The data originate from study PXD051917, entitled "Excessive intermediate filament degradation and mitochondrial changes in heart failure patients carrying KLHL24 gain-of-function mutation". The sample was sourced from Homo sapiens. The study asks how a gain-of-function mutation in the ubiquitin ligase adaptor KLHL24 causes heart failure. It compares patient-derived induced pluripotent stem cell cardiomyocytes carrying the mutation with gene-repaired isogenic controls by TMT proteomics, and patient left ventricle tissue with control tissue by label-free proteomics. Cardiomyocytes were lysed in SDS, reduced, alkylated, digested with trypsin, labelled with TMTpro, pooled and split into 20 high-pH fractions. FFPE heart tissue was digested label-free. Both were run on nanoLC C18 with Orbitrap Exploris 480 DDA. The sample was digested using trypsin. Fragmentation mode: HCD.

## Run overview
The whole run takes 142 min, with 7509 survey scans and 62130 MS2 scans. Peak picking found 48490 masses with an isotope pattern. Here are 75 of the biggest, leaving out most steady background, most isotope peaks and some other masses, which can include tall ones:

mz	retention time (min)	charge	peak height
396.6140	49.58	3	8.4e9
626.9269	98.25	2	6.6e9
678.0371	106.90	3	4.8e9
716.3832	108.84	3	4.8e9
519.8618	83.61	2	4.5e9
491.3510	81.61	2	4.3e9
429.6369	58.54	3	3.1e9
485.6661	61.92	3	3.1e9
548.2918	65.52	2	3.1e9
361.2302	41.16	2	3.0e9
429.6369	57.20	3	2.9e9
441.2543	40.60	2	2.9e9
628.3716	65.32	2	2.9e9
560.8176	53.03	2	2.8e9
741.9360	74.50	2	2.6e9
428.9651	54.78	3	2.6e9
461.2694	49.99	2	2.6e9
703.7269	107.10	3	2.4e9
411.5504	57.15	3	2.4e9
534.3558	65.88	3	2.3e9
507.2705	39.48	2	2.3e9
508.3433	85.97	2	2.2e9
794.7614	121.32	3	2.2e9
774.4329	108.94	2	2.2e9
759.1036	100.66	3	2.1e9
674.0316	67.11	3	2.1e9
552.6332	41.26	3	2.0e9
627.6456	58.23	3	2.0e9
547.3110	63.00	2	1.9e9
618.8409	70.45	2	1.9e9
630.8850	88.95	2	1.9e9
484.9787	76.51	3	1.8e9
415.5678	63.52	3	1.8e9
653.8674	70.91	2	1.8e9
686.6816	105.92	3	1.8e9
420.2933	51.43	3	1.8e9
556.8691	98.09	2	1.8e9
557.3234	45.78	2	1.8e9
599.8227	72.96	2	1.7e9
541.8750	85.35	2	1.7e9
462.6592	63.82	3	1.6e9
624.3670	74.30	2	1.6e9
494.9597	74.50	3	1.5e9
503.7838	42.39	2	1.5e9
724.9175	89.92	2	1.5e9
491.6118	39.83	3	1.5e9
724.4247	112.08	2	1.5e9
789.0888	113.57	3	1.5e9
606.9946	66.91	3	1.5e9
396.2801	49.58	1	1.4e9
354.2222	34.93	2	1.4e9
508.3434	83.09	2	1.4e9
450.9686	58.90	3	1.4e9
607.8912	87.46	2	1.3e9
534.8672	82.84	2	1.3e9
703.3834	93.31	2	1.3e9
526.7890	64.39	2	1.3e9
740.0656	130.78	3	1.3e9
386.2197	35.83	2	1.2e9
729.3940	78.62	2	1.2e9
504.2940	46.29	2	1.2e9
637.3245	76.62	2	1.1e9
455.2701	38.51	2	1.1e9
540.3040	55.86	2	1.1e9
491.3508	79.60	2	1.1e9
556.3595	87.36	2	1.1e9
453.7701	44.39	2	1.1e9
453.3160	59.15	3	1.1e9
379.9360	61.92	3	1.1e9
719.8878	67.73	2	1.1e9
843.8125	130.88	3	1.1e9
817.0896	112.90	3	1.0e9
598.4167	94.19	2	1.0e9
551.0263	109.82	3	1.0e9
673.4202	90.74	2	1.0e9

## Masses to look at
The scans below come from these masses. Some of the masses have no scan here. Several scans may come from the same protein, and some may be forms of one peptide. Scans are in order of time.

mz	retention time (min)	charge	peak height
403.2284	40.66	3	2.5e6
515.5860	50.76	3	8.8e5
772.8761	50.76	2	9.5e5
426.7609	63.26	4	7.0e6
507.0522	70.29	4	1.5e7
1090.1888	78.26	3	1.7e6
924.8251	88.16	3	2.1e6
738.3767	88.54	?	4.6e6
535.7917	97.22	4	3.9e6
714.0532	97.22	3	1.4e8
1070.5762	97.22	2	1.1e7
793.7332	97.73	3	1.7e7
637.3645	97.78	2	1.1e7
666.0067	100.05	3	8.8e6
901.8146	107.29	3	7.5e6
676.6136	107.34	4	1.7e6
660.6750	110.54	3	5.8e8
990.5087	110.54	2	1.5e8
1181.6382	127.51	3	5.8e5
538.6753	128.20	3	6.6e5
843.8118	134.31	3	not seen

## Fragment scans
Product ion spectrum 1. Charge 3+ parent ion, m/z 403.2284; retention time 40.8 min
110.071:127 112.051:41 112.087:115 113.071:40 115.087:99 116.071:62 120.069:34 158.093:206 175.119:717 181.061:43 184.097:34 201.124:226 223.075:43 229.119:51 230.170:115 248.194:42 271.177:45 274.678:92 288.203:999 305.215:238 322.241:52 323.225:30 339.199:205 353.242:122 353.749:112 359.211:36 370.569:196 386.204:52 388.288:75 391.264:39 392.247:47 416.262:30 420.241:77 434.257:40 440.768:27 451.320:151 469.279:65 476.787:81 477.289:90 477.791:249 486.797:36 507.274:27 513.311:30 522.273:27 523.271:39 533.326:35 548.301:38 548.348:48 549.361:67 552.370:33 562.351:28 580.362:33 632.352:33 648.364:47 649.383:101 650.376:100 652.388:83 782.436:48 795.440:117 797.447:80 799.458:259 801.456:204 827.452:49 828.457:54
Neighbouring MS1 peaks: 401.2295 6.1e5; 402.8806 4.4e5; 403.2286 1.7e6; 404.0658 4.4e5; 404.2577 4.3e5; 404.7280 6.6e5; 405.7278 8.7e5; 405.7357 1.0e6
Top hit: [TMTpro]-SREDQLR (confidence 65%)
Protein: Grainyhead-like protein 1 homolog (GRHL1, Q9NZI5), if the peptide is right
Fragment matches: 112.087 is imm. R-NH3, 158.093 is y1-NH3+, 175.119 is y1+, 271.177 is y2-NH3+, 274.678 is b2++, 288.203 is y2+, 305.215 is tag ion, 339.199 is b3++, 392.247 is b1+, 416.262 is y3+, 548.348 is b2+

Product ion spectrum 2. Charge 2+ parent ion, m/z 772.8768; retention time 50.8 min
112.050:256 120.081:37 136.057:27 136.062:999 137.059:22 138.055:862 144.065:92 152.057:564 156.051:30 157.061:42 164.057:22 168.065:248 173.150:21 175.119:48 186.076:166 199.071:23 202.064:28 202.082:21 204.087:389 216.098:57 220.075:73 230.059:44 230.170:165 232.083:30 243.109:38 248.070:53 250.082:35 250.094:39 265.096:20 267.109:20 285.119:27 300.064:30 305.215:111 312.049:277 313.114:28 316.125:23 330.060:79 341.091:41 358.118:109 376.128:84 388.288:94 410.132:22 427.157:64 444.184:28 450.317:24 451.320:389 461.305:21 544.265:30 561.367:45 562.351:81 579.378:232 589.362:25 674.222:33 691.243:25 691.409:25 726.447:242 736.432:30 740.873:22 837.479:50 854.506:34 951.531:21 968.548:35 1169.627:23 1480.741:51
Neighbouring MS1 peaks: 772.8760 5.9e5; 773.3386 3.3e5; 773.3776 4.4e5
Top hit: C[Carbamidomethyl]SQSNNQFQK[TMTpro] (confidence 99%)
Protein: Active breakpoint cluster region-related protein (ABR, Q12979)
Fragment matches: 120.081 is imm. F, 220.075 is a2+, 230.059 is b2-H2O+, 248.070 is b2+, 305.215 is tag ion, 316.125 is internal-SNN, 358.118 is b3-H2O+, 376.128 is b3+, 444.184 is internal-QSNN, 451.320 is y1+, 561.367 is y2-H2O+, 562.351 is y2-NH3+, 579.378 is y2+, 674.222 is b6-NH3+, 691.243 is b6+, 726.447 is y3+, 837.479 is y4-NH3+, 854.506 is y4+, 968.548 is y5+, 1169.627 is y7+

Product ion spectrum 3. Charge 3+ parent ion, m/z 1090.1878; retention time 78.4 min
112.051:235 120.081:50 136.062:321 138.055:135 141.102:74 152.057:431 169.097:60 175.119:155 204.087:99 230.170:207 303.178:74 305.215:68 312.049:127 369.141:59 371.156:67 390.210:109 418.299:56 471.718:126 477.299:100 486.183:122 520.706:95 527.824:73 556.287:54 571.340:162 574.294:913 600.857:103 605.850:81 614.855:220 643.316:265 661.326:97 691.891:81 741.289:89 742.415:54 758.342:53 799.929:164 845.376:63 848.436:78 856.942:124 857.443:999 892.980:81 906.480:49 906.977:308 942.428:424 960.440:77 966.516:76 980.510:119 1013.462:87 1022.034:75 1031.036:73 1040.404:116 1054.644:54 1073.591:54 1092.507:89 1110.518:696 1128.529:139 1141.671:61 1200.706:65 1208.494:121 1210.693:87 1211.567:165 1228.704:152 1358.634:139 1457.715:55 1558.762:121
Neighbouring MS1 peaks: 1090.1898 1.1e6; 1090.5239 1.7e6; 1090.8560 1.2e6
Top hit: [TMTpro]-SK[TMTpro]ETSSPGTDDVFTPAPSDS[Phospho]PSSQR (confidence 95%)
Protein: Sodium/hydrogen exchanger 1 (SLC9A1, P19634)
Fragment matches: 120.081 is imm. F, 141.102 is internal-PA-CO, 169.097 is internal-PA, 175.119 is y1+, 303.178 is y2+, 305.215 is tag ion, 371.156 is internal-PGTD, 390.210 is y3+, 471.718 is y9-H3PO4++, 477.299 is b3++, 486.183 is internal-PGTDD, 520.706 is y9++, 527.824 is b4++, 556.287 is y5-H2O+, 571.340 is b5++, 574.294 is y5+, 605.850 is b6-H2O++, 614.855 is b6++, 643.316 is y6-H3PO4+, 691.891 is b8++, 741.289 is y6+, 742.415 is b9++, 758.342 is y7-H3PO4+, 799.929 is b10++, 845.376 is y8-H3PO4+, 848.436 is b11-H2O++, 857.443 is b11++, 906.977 is b12++, 942.428 is y9-H3PO4+, 980.510 is b13++, 1013.462 is y10-H3PO4+, 1022.034 is b14-H2O++, 1031.036 is b14++, 1040.404 is y9+, 1054.644 is b4+, 1110.518 is y11-H3PO4+, 1141.671 is b5+, 1200.706 is a6+, 1208.494 is y11+, 1210.693 is b6-H2O+, 1211.567 is y12-H3PO4+, 1228.704 is b6+, 1358.634 is y13-H3PO4+, 1457.715 is y14-H3PO4+

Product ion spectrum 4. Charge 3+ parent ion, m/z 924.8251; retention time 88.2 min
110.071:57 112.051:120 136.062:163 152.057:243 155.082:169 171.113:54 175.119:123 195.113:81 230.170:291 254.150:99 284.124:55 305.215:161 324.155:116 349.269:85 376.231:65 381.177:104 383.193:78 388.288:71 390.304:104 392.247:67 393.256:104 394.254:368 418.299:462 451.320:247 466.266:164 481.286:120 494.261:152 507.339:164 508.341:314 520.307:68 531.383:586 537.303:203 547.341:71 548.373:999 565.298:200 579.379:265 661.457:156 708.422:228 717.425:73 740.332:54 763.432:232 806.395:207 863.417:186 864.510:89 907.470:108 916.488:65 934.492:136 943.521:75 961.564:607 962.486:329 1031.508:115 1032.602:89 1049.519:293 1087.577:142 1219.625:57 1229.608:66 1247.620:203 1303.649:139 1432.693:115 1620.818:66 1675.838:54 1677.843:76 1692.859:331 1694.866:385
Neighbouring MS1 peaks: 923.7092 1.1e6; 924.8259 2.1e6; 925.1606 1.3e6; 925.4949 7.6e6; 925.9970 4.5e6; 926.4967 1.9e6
Top hit: [TMTpro]-SQGGGDGVSPTPPEGLAPGVEAGK[TMTpro] (confidence 99%)
Protein: Active breakpoint cluster region-related protein (ABR, Q12979)
Fragment matches: 254.150 is internal-PGV, 284.124 is internal-PEG, 305.215 is tag ion, 324.155 is internal-PPE, 381.177 is internal-PPEG, 383.193 is internal-SPTP, 392.247 is b1+, 451.320 is y1+, 481.286 is y7++, 494.261 is internal-PPEGL, 508.341 is y2+, 520.307 is b2+, 565.298 is internal-PPEGLA, 579.379 is y3+, 708.422 is y4+, 763.432 is y13++, 806.395 is b6+, 863.417 is b7+, 864.510 is y6+, 934.492 is a8+, 961.564 is y7+, 962.486 is b8+, 1031.508 is b9-H2O+, 1032.602 is y8+, 1049.519 is b9+, 1219.625 is a11+, 1229.608 is b11-H2O+, 1247.620 is b11+
Probably mixed in: [TMTpro]-LESEGSPETLTNLR, charge 2, m/z 925.49; its peaks: 175.119 is y1+, 547.341 is b2+, 717.425 is y6+, 907.470 is b6+, 943.521 is y8+, 1087.577 is y10+, 1303.649 is y12+, 1432.693 is y13+

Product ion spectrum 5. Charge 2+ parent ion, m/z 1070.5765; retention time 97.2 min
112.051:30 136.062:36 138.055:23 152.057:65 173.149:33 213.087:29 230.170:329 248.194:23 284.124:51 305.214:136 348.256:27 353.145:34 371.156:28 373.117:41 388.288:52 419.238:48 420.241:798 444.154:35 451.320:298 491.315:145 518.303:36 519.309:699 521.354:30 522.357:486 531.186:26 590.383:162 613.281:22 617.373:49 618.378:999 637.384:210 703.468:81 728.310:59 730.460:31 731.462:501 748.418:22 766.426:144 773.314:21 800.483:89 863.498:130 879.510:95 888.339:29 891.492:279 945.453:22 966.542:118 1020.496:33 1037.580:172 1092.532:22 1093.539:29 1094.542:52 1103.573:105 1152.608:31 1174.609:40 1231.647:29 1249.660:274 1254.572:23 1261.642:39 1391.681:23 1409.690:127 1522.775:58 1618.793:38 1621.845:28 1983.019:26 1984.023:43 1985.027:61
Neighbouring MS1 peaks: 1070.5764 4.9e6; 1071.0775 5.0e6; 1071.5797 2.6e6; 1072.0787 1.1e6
Top hit: [TMTpro]-DVVIC[Carbamidomethyl]PDASLEDAK[TMTpro] (confidence 99%)
Protein: Parkinson disease protein 7 (PARK7, Q99497)
Fragment matches: 213.087 is internal-PD, 284.124 is internal-PDA, 305.214 is tag ion, 371.156 is internal-PDAS, 373.117 is internal-C[Carbamidomethyl]PD, 420.241 is b1+, 444.154 is internal-C[Carbamidomethyl]PDA, 451.320 is y1+, 491.315 is a2+, 519.309 is b2+, 522.357 is y2+, 590.383 is a3+, 613.281 is internal-PDASLE, 618.378 is b3+, 637.384 is y3+, 703.468 is a4+, 731.462 is b4+, 748.418 is y4-H2O+, 766.426 is y4+, 863.498 is a5+, 879.510 is y5+, 891.492 is b5+, 966.542 is y6+, 1037.580 is y7+, 1103.573 is b7+, 1152.608 is y8+, 1174.609 is b8+, 1231.647 is y9-H2O+, 1249.660 is y9+, 1261.642 is b9+, 1391.681 is y10-H2O+, 1409.690 is y10+, 1522.775 is y11+, 1618.793 is b12+, 1621.845 is y12+

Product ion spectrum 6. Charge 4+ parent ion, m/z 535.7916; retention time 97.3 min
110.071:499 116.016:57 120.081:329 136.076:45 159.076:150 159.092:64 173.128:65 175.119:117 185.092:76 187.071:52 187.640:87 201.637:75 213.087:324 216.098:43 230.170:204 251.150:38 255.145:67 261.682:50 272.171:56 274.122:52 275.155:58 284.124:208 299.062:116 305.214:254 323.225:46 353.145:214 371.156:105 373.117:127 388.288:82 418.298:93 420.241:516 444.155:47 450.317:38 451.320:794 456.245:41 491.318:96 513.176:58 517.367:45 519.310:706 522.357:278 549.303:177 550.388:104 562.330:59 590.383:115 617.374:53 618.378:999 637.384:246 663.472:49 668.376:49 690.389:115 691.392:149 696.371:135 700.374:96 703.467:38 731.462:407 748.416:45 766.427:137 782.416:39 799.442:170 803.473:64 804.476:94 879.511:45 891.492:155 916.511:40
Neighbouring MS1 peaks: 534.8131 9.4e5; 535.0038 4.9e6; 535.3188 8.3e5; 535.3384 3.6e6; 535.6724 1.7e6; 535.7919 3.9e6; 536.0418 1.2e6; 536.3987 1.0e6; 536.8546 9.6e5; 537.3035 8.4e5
The same neutral mass as scan 5, in a different charge state and at about the same time. Shared peaks include scan 5's b3+, b4+, b5+, y1+, y2+, y3+, y4+ and y5+.
Top hit: [TMTpro]-DVVIC[Carbamidomethyl]PDASLEDAK[TMTpro] (confidence 99%)
Protein: Parkinson disease protein 7 (PARK7, Q99497)
Fragment matches: 159.076 is internal-AS, 185.092 is internal-PD-CO, 187.071 is internal-DA, 213.087 is internal-PD, 261.682 is y2++, 274.122 is internal-IC[Carbamidomethyl], 284.124 is internal-PDA, 305.214 is tag ion, 371.156 is internal-PDAS, 373.117 is internal-C[Carbamidomethyl]PD, 420.241 is b1+, 444.155 is internal-C[Carbamidomethyl]PDA, 451.320 is y1+, 491.318 is a2+, 519.310 is b2+, 522.357 is y2+, 590.383 is a3+, 618.378 is b3+, 637.384 is y3+, 703.467 is a4+, 731.462 is b4+, 748.416 is y4-H2O+, 766.427 is y4+, 879.511 is y5+, 891.492 is b5+

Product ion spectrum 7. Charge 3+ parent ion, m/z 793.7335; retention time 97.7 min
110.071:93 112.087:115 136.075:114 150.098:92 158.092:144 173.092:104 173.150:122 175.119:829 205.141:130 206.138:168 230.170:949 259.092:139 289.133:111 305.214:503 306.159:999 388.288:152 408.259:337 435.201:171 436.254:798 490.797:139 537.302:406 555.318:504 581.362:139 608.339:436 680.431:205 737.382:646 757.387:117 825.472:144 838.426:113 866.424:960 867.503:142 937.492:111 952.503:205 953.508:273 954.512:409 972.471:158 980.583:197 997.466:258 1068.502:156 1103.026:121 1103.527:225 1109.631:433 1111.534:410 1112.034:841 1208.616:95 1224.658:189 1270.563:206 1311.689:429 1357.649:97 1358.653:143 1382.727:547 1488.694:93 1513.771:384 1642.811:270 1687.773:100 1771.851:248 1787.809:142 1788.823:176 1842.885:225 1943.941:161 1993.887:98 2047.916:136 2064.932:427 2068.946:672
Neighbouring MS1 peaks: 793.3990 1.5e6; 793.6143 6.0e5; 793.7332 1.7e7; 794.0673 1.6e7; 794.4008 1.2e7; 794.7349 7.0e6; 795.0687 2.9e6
Top hit: [TMTpro]-MTAEEMASDELK[TMTpro]EMR (confidence 99%)
Protein: Transcription elongation factor A protein 1 (TCEA1, P23193)
Fragment matches: 112.087 is imm. R-NH3, 158.092 is y1-NH3+, 173.092 is internal-TA, 175.119 is y1+, 259.092 is internal-EE, 289.133 is y2-NH3+, 305.214 is tag ion, 306.159 is y2+, 408.259 is a1+, 435.201 is y3+, 436.254 is b1+, 490.797 is y5++, 537.302 is b2+, 555.318 is y6++, 608.339 is b3+, 737.382 is b4+, 757.387 is y10++, 838.426 is a5+, 866.424 is b5+, 867.503 is y4+, 972.471 is y14++, 980.583 is y5+, 997.466 is b6+, 1068.502 is b7+, 1109.631 is y6+, 1224.658 is y7+, 1270.563 is b9+, 1311.689 is y8+, 1382.727 is y9+, 1513.771 is y10+, 1642.811 is y11+, 1771.851 is y12+, 1842.885 is y13+, 1943.941 is y14+

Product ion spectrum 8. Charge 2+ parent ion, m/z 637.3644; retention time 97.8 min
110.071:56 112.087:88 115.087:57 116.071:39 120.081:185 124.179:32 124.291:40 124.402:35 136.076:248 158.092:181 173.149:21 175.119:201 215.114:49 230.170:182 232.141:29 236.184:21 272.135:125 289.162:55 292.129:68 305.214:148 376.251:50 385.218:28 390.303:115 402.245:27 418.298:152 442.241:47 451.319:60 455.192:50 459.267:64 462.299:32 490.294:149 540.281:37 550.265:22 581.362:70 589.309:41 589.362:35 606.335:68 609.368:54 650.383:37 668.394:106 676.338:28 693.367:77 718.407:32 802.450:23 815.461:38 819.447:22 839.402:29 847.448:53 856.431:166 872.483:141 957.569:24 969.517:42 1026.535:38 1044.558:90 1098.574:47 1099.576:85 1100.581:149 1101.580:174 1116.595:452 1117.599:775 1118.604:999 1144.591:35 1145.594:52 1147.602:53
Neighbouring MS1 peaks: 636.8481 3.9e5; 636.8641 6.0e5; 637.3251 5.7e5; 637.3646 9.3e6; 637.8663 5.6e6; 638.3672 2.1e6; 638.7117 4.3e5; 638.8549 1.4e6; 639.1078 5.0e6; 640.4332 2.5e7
Top hit: [TMTpro]-IYSFGLGGR (confidence 99%)
Protein: Sortilin (SORT1, Q99523)
Fragment matches: 112.087 is imm. R-NH3, 120.081 is imm. F, 136.076 is imm. Y, 158.092 is y1-NH3+, 175.119 is y1+, 215.114 is y2-NH3+, 232.141 is y2+, 272.135 is y3-NH3+, 289.162 is y3+, 292.129 is internal-SFG, 305.214 is tag ion, 385.218 is y4-NH3+, 390.303 is a1+, 402.245 is y4+, 418.298 is b1+, 442.241 is y5-NH3+, 455.192 is internal-YSFG, 459.267 is y5+, 581.362 is b2+, 589.309 is y6-NH3+, 606.335 is y6+, 650.383 is b3-H2O+, 668.394 is b3+, 676.338 is y7-NH3+, 693.367 is y7+, 815.461 is b4+, 839.402 is y8-NH3+, 856.431 is y8+, 872.483 is b5+

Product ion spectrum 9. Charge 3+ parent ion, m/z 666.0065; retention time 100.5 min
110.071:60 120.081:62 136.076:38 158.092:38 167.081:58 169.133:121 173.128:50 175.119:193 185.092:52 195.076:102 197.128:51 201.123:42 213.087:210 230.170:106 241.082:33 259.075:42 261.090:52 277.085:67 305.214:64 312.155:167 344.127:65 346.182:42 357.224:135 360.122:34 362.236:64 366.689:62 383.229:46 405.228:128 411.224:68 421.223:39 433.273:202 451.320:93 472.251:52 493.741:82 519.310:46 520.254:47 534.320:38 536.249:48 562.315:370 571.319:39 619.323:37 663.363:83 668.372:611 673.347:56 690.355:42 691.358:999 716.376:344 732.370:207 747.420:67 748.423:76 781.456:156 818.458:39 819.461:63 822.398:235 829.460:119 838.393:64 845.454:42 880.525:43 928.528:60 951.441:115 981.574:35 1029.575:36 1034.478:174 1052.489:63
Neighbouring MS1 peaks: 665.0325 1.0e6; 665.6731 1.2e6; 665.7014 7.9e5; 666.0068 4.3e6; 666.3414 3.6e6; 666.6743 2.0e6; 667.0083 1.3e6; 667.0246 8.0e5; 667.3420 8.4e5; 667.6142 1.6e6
Top hit: [TMTpro]-GAEEMETVIPVDVM[Oxidation]R (confidence 85%); alternatively [TMTpro]-GAEEM[Oxidation]ETVIPVDVMR (confidence 5%)
These differ only in where the modification sits.
Protein: Parkinson disease protein 7 (PARK7, Q99497)
Fragment matches for the first candidate: 158.092 is y1-NH3+, 169.133 is internal-PV-CO, 173.128 is internal-TV-CO, 175.119 is y1+, 197.128 is internal-PV, 201.123 is internal-TV, 261.090 is internal-EM, 305.214 is tag ion, 312.155 is internal-PVD, 357.224 is y3-CH4SO+, 362.236 is b1+, 366.689 is y6++, 411.224 is internal-PVDV, 421.223 is y3+, 433.273 is b2+, 472.251 is y4-CH4SO+, 534.320 is a3+, 536.249 is y4+, 562.315 is b3+, 571.319 is y5-CH4SO+, 663.363 is a4+, 668.372 is y6-CH4SO+, 673.347 is b4-H2O+, 691.358 is b4+, 732.370 is y6+, 781.456 is y7-CH4SO+, 822.398 is b5+, 845.454 is y7+, 880.525 is y8-CH4SO+, 951.441 is b6+, 981.574 is y9-CH4SO+, 1034.478 is b7-H2O+, 1052.489 is b7+

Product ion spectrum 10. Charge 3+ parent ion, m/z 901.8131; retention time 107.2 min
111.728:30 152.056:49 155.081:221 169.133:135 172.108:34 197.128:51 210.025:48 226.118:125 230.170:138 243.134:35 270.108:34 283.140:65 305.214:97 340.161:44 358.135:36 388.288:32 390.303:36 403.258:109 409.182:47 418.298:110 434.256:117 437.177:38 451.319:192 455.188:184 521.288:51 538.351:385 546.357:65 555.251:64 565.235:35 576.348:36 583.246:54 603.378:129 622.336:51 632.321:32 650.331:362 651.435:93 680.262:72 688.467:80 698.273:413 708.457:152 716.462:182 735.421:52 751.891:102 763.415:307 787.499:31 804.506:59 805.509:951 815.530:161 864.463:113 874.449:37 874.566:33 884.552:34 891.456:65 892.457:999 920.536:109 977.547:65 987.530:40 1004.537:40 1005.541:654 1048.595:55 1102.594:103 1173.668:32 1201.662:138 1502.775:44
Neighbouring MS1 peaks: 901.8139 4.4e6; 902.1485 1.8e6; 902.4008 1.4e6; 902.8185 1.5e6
Top hit: [TMTpro]-ESELELPVPGAGGDGADPGLSK[TMTpro] (confidence 99%)
Protein: Isoform 6 of RNA binding protein fox-1 homolog 2 (RBFOX2, O43251-6)
Fragment matches: 155.081 is internal-PG, 169.133 is internal-PV-CO, 197.128 is internal-PV, 226.118 is internal-PGA, 243.134 is internal-EL, 270.108 is internal-DPG, 283.140 is internal-PGAG, 305.214 is tag ion, 340.161 is internal-PGAGG, 403.258 is y5++, 434.256 is b1+, 451.319 is y1+, 455.188 is internal-PGAGGD, 521.288 is b2+, 538.351 is y2+, 622.336 is a3+, 632.321 is b3-H2O+, 650.331 is b3+, 651.435 is y3+, 708.457 is y4+, 735.421 is a4+, 751.891 is y14++, 763.415 is b4+, 787.499 is y5-H2O+, 805.509 is y5+, 864.463 is a5+, 874.449 is b5-H2O+, 892.457 is b5+, 920.536 is y6+, 977.547 is a6+, 987.530 is b6-H2O+, 1005.541 is b6+, 1048.595 is y8+, 1102.594 is b7+, 1173.668 is a8+, 1201.662 is b8+, 1502.775 is y14+

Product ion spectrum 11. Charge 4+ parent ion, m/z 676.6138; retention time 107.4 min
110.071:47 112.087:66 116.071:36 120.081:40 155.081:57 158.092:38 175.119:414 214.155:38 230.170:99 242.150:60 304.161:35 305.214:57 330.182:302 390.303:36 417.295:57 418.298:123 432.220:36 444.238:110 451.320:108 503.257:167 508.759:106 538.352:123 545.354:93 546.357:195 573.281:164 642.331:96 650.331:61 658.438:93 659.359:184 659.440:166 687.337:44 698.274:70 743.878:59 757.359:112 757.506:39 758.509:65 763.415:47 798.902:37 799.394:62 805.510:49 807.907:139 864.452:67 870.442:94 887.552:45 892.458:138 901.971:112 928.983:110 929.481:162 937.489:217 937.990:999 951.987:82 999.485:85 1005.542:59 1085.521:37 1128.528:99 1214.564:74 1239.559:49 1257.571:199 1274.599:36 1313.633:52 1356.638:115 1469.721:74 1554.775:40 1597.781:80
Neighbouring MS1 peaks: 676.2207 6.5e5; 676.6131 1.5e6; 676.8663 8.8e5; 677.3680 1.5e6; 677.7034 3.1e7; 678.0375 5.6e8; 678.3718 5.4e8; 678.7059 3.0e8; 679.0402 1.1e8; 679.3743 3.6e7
The same neutral mass as scan 10, in a different charge state and at about the same time. The peaks in common include that scan's b3+, b4+, b5+, b6+, y1+, y2+ and y5+.
Top hit: [TMTpro]-ESELELPVPGAGGDGADPGLSK[TMTpro] (confidence 90%)
Protein: Isoform 6 of RNA binding protein fox-1 homolog 2 (RBFOX2, O43251-6)
Fragment matches: 305.214 is tag ion, 451.320 is y1+, 538.352 is y2+, 650.331 is b3+, 763.415 is b4+, 805.510 is y5+, 892.458 is b5+, 1005.542 is b6+

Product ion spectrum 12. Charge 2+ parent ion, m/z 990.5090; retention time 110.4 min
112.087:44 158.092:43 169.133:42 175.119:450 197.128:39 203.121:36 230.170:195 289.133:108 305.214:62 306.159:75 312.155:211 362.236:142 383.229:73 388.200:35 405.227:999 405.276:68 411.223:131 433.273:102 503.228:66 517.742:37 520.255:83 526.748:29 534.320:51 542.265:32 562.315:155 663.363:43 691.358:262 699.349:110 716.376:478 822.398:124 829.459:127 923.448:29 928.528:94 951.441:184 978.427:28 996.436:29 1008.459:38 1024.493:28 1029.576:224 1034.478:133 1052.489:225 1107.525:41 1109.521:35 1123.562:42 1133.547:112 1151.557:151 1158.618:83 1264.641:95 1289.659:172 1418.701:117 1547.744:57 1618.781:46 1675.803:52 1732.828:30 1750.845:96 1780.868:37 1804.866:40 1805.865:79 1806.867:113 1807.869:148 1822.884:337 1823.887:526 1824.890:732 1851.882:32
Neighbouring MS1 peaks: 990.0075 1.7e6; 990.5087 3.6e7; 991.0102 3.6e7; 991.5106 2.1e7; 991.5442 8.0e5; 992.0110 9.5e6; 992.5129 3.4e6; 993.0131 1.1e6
Compared with scan 9, this peptide measures about 15.99 Da lighter. Recurring here: that scan's b1+, b2+, b3+, b4+, b5+, b6+, b7+ and y1+. Moved by the same mass: that scan's y3+ to 405.227, y4+ to 520.255, y6+ to 716.376, y7+ to 829.459.
Top hit: [TMTpro]-GAEEMETVIPVDVMR (confidence 99%)
Protein: Parkinson disease protein 7 (PARK7, Q99497)
Fragment matches: 112.087 is imm. R-NH3, 158.092 is y1-NH3+, 169.133 is internal-PV-CO, 175.119 is y1+, 197.128 is internal-PV, 289.133 is y2-NH3+, 305.214 is tag ion, 306.159 is y2+, 312.155 is internal-PVD, 362.236 is b1+, 388.200 is y3-NH3+, 405.227 is y3+, 405.276 is a2+, 411.223 is internal-PVDV, 433.273 is b2+, 503.228 is y4-NH3+, 520.255 is y4+, 534.320 is a3+, 542.265 is internal-PVDVM, 562.315 is b3+, 663.363 is a4+, 691.358 is b4+, 699.349 is y6-NH3+, 716.376 is y6+, 822.398 is b5+, 829.459 is y7+, 923.448 is a6+, 928.528 is y8+, 951.441 is b6+, 1024.493 is a7+, 1029.576 is y9+, 1034.478 is b7-H2O+, 1052.489 is b7+, 1123.562 is a8+, 1133.547 is b8-H2O+, 1151.557 is b8+, 1158.618 is y10+, 1264.641 is b9+, 1289.659 is y11+, 1418.701 is y12+, 1547.744 is y13+, 1618.781 is y14+

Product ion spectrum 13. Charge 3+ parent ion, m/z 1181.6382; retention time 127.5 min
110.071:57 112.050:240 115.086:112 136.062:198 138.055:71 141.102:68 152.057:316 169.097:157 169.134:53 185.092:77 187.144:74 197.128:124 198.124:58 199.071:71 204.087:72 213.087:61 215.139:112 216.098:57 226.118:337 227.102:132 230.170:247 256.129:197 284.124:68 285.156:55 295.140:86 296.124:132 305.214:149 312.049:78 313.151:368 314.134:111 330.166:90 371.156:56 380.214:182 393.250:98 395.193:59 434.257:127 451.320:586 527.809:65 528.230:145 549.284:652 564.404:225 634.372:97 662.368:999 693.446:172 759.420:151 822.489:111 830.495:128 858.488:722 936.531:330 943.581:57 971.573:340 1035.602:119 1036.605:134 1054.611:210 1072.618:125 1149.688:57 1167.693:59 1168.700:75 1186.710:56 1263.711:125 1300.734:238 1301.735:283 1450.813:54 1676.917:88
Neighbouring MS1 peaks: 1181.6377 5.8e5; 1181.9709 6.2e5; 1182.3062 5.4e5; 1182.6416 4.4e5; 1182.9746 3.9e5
Top hit: [TMTpro]-EDLPVITIDPASPQSPESVDLVNEELK[TMTpro] (confidence 99%)
Protein: Sodium/hydrogen exchanger 1 (SLC9A1, P19634)
Fragment matches: 141.102 is internal-PA-CO, 169.097 is internal-PA, 169.134 is internal-PV-CO, 185.092 is internal-SP, 187.144 is internal-IT-CO, 197.128 is internal-PV, 198.124 is internal-PQ-CO, 213.087 is internal-DP, 215.139 is internal-IT, 216.098 is internal-QS, 226.118 is internal-PQ, 227.102 is internal-PE, 256.129 is internal-PAS, 284.124 is internal-DPA, 295.140 is internal-SPQ-H2O, 296.124 is internal-SPE-H2O, 305.214 is tag ion, 313.151 is internal-SPQ, 314.134 is internal-SPE, 330.166 is internal-TID, 371.156 is internal-DPAS, 434.257 is b1+, 451.320 is y1+, 528.230 is internal-PESVD, 549.284 is b2+, 564.404 is y2+, 634.372 is a3+, 662.368 is b3+, 693.446 is y3+, 759.420 is b4+, 822.489 is y4+, 830.495 is a5+, 858.488 is b5+, 936.531 is y5+, 943.581 is a6+, 971.573 is b6+, 1035.602 is y6+, 1036.605 is y6+ 13C, 1054.611 is b7-H2O+, 1072.618 is b7+, 1167.693 is b8-H2O+, 1168.700 is b8-H2O+ 13C, 1263.711 is y8+, 1300.734 is b9+, 1301.735 is b9+ 13C, 1450.813 is b11-H2O+

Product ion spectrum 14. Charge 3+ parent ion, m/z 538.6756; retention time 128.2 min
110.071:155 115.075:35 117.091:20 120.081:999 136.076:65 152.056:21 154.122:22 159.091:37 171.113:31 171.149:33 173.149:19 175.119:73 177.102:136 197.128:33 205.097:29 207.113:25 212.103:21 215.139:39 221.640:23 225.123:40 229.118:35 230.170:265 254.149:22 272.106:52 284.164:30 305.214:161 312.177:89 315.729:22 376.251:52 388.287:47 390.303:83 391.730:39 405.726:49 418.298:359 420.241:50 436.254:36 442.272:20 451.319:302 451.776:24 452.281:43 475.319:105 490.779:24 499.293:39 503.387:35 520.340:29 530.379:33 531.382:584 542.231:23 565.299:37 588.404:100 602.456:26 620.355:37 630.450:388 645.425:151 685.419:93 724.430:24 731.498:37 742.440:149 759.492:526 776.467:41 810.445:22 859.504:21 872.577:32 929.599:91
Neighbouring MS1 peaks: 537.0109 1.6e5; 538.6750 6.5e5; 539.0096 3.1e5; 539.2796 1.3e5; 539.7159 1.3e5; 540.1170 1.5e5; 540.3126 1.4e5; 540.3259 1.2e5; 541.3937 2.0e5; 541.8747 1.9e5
Top hit: [TMTpro]-LLVELGFSK[TMTpro] (confidence 99%)
Protein: Ribonucleoside-diphosphate reductase subunit M2 B (RRM2B, Q7LG56)
Fragment matches: 120.081 is imm. F, 171.113 is internal-LG, 177.102 is internal-GF-CO, 205.097 is internal-GF, 229.118 is internal-VE, 305.214 is tag ion, 390.303 is a1+, 418.298 is b1+, 451.319 is y1+, 503.387 is a2+, 520.340 is y2-H2O+, 531.382 is b2+, 602.456 is a3+, 630.450 is b3+, 685.419 is y3+, 724.430 is y4-H2O+, 731.498 is a4+, 742.440 is y4+, 759.492 is b4+, 872.577 is b5+, 929.599 is b6+

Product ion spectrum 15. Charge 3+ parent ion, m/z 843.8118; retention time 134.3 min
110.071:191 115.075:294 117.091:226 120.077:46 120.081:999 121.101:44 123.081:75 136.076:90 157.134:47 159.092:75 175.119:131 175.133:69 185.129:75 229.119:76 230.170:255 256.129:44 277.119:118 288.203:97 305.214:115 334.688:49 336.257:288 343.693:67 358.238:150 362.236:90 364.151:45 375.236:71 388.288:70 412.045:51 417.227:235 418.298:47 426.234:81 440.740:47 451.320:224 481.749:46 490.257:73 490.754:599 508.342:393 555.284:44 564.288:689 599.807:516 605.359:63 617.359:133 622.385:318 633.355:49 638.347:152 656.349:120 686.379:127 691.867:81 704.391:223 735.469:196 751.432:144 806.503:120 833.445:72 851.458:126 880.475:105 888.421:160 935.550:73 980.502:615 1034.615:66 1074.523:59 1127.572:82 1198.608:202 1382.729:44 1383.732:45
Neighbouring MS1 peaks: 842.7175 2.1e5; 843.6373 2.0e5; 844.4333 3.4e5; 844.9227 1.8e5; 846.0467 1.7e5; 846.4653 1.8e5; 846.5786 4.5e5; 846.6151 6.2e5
Top hit: [TMTpro]-GPGTSFEFALAIVEALNGK[TMTpro] (confidence 99%)
Protein: Parkinson disease protein 7 (PARK7, Q99497)
Fragment matches: 120.081 is imm. F, 157.134 is internal-AL-CO, 185.129 is internal-AL, 229.119 is internal-VE, 256.129 is internal-PGT, 277.119 is internal-FE, 305.214 is tag ion, 362.236 is b1+, 364.151 is internal-SFE, 451.320 is y1+, 508.342 is y2+, 605.359 is y3-NH3+, 617.359 is b4+, 622.385 is y3+, 686.379 is b5-H2O+, 704.391 is b5+, 735.469 is y4+, 806.503 is y5+, 833.445 is b6-H2O+, 851.458 is b6+, 935.550 is y6+, 980.502 is b7+, 1034.615 is y7+, 1127.572 is b8+, 1198.608 is b9+, 1382.729 is b11+, 1383.732 is b11+ 13C

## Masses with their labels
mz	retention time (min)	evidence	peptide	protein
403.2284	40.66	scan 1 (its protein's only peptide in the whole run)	[TMTpro]-SREDQLR (uncertain)	GRHL1, if the peptide is right (rests on one peptide)
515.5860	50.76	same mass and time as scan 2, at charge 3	C[Carbamidomethyl]SQSNNQFQK[TMTpro]	ABR
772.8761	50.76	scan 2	C[Carbamidomethyl]SQSNNQFQK[TMTpro]	ABR
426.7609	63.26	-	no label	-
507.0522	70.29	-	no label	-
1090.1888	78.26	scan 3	[TMTpro]-SK[TMTpro]ETSSPGTDDVFTPAPSDS[Phospho]PSSQR	SLC9A1
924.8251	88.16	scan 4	[TMTpro]-SQGGGDGVSPTPPEGLAPGVEAGK[TMTpro]	ABR
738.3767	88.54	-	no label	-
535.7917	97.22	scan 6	[TMTpro]-DVVIC[Carbamidomethyl]PDASLEDAK[TMTpro]	PARK7
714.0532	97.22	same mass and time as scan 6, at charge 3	[TMTpro]-DVVIC[Carbamidomethyl]PDASLEDAK[TMTpro]	PARK7
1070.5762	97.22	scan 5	[TMTpro]-DVVIC[Carbamidomethyl]PDASLEDAK[TMTpro]	PARK7
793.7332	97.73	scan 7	[TMTpro]-MTAEEMASDELK[TMTpro]EMR	TCEA1
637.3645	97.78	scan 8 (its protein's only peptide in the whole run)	[TMTpro]-IYSFGLGGR	SORT1 (rests on one peptide)
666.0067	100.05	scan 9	[TMTpro]-GAEEMETVIPVDVM[Oxidation]R (site uncertain)	PARK7
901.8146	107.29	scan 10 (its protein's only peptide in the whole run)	[TMTpro]-ESELELPVPGAGGDGADPGLSK[TMTpro]	RBFOX2 (rests on one peptide)
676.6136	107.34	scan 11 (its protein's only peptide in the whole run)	[TMTpro]-ESELELPVPGAGGDGADPGLSK[TMTpro]	RBFOX2 (rests on one peptide)
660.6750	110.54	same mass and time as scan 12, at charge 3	[TMTpro]-GAEEMETVIPVDVMR	PARK7
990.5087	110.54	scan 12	[TMTpro]-GAEEMETVIPVDVMR	PARK7
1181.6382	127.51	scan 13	[TMTpro]-EDLPVITIDPASPQSPESVDLVNEELK[TMTpro]	SLC9A1
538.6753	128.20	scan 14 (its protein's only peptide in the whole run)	[TMTpro]-LLVELGFSK[TMTpro]	RRM2B (rests on one peptide)
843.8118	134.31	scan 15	[TMTpro]-GPGTSFEFALAIVEALNGK[TMTpro]	PARK7

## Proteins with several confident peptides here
- Scans 2 and 4: 2 peptides of Active breakpoint cluster region-related protein (ABR, Q12979). These scans cover residues 64-87 and 201-210 of its 859 residues.
- Scans 3 and 13: 2 peptides of Sodium/hydrogen exchanger 1 (SLC9A1, P19634). These scans cover residues 712-738 and 766-790 of its 815 residues.
- Scans 5, 6, 9, 12 and 15: 3 peptides of Parkinson disease protein 7 (PARK7, Q99497). These scans cover residues 13-27, 49-62 and 157-175 of its 189 residues.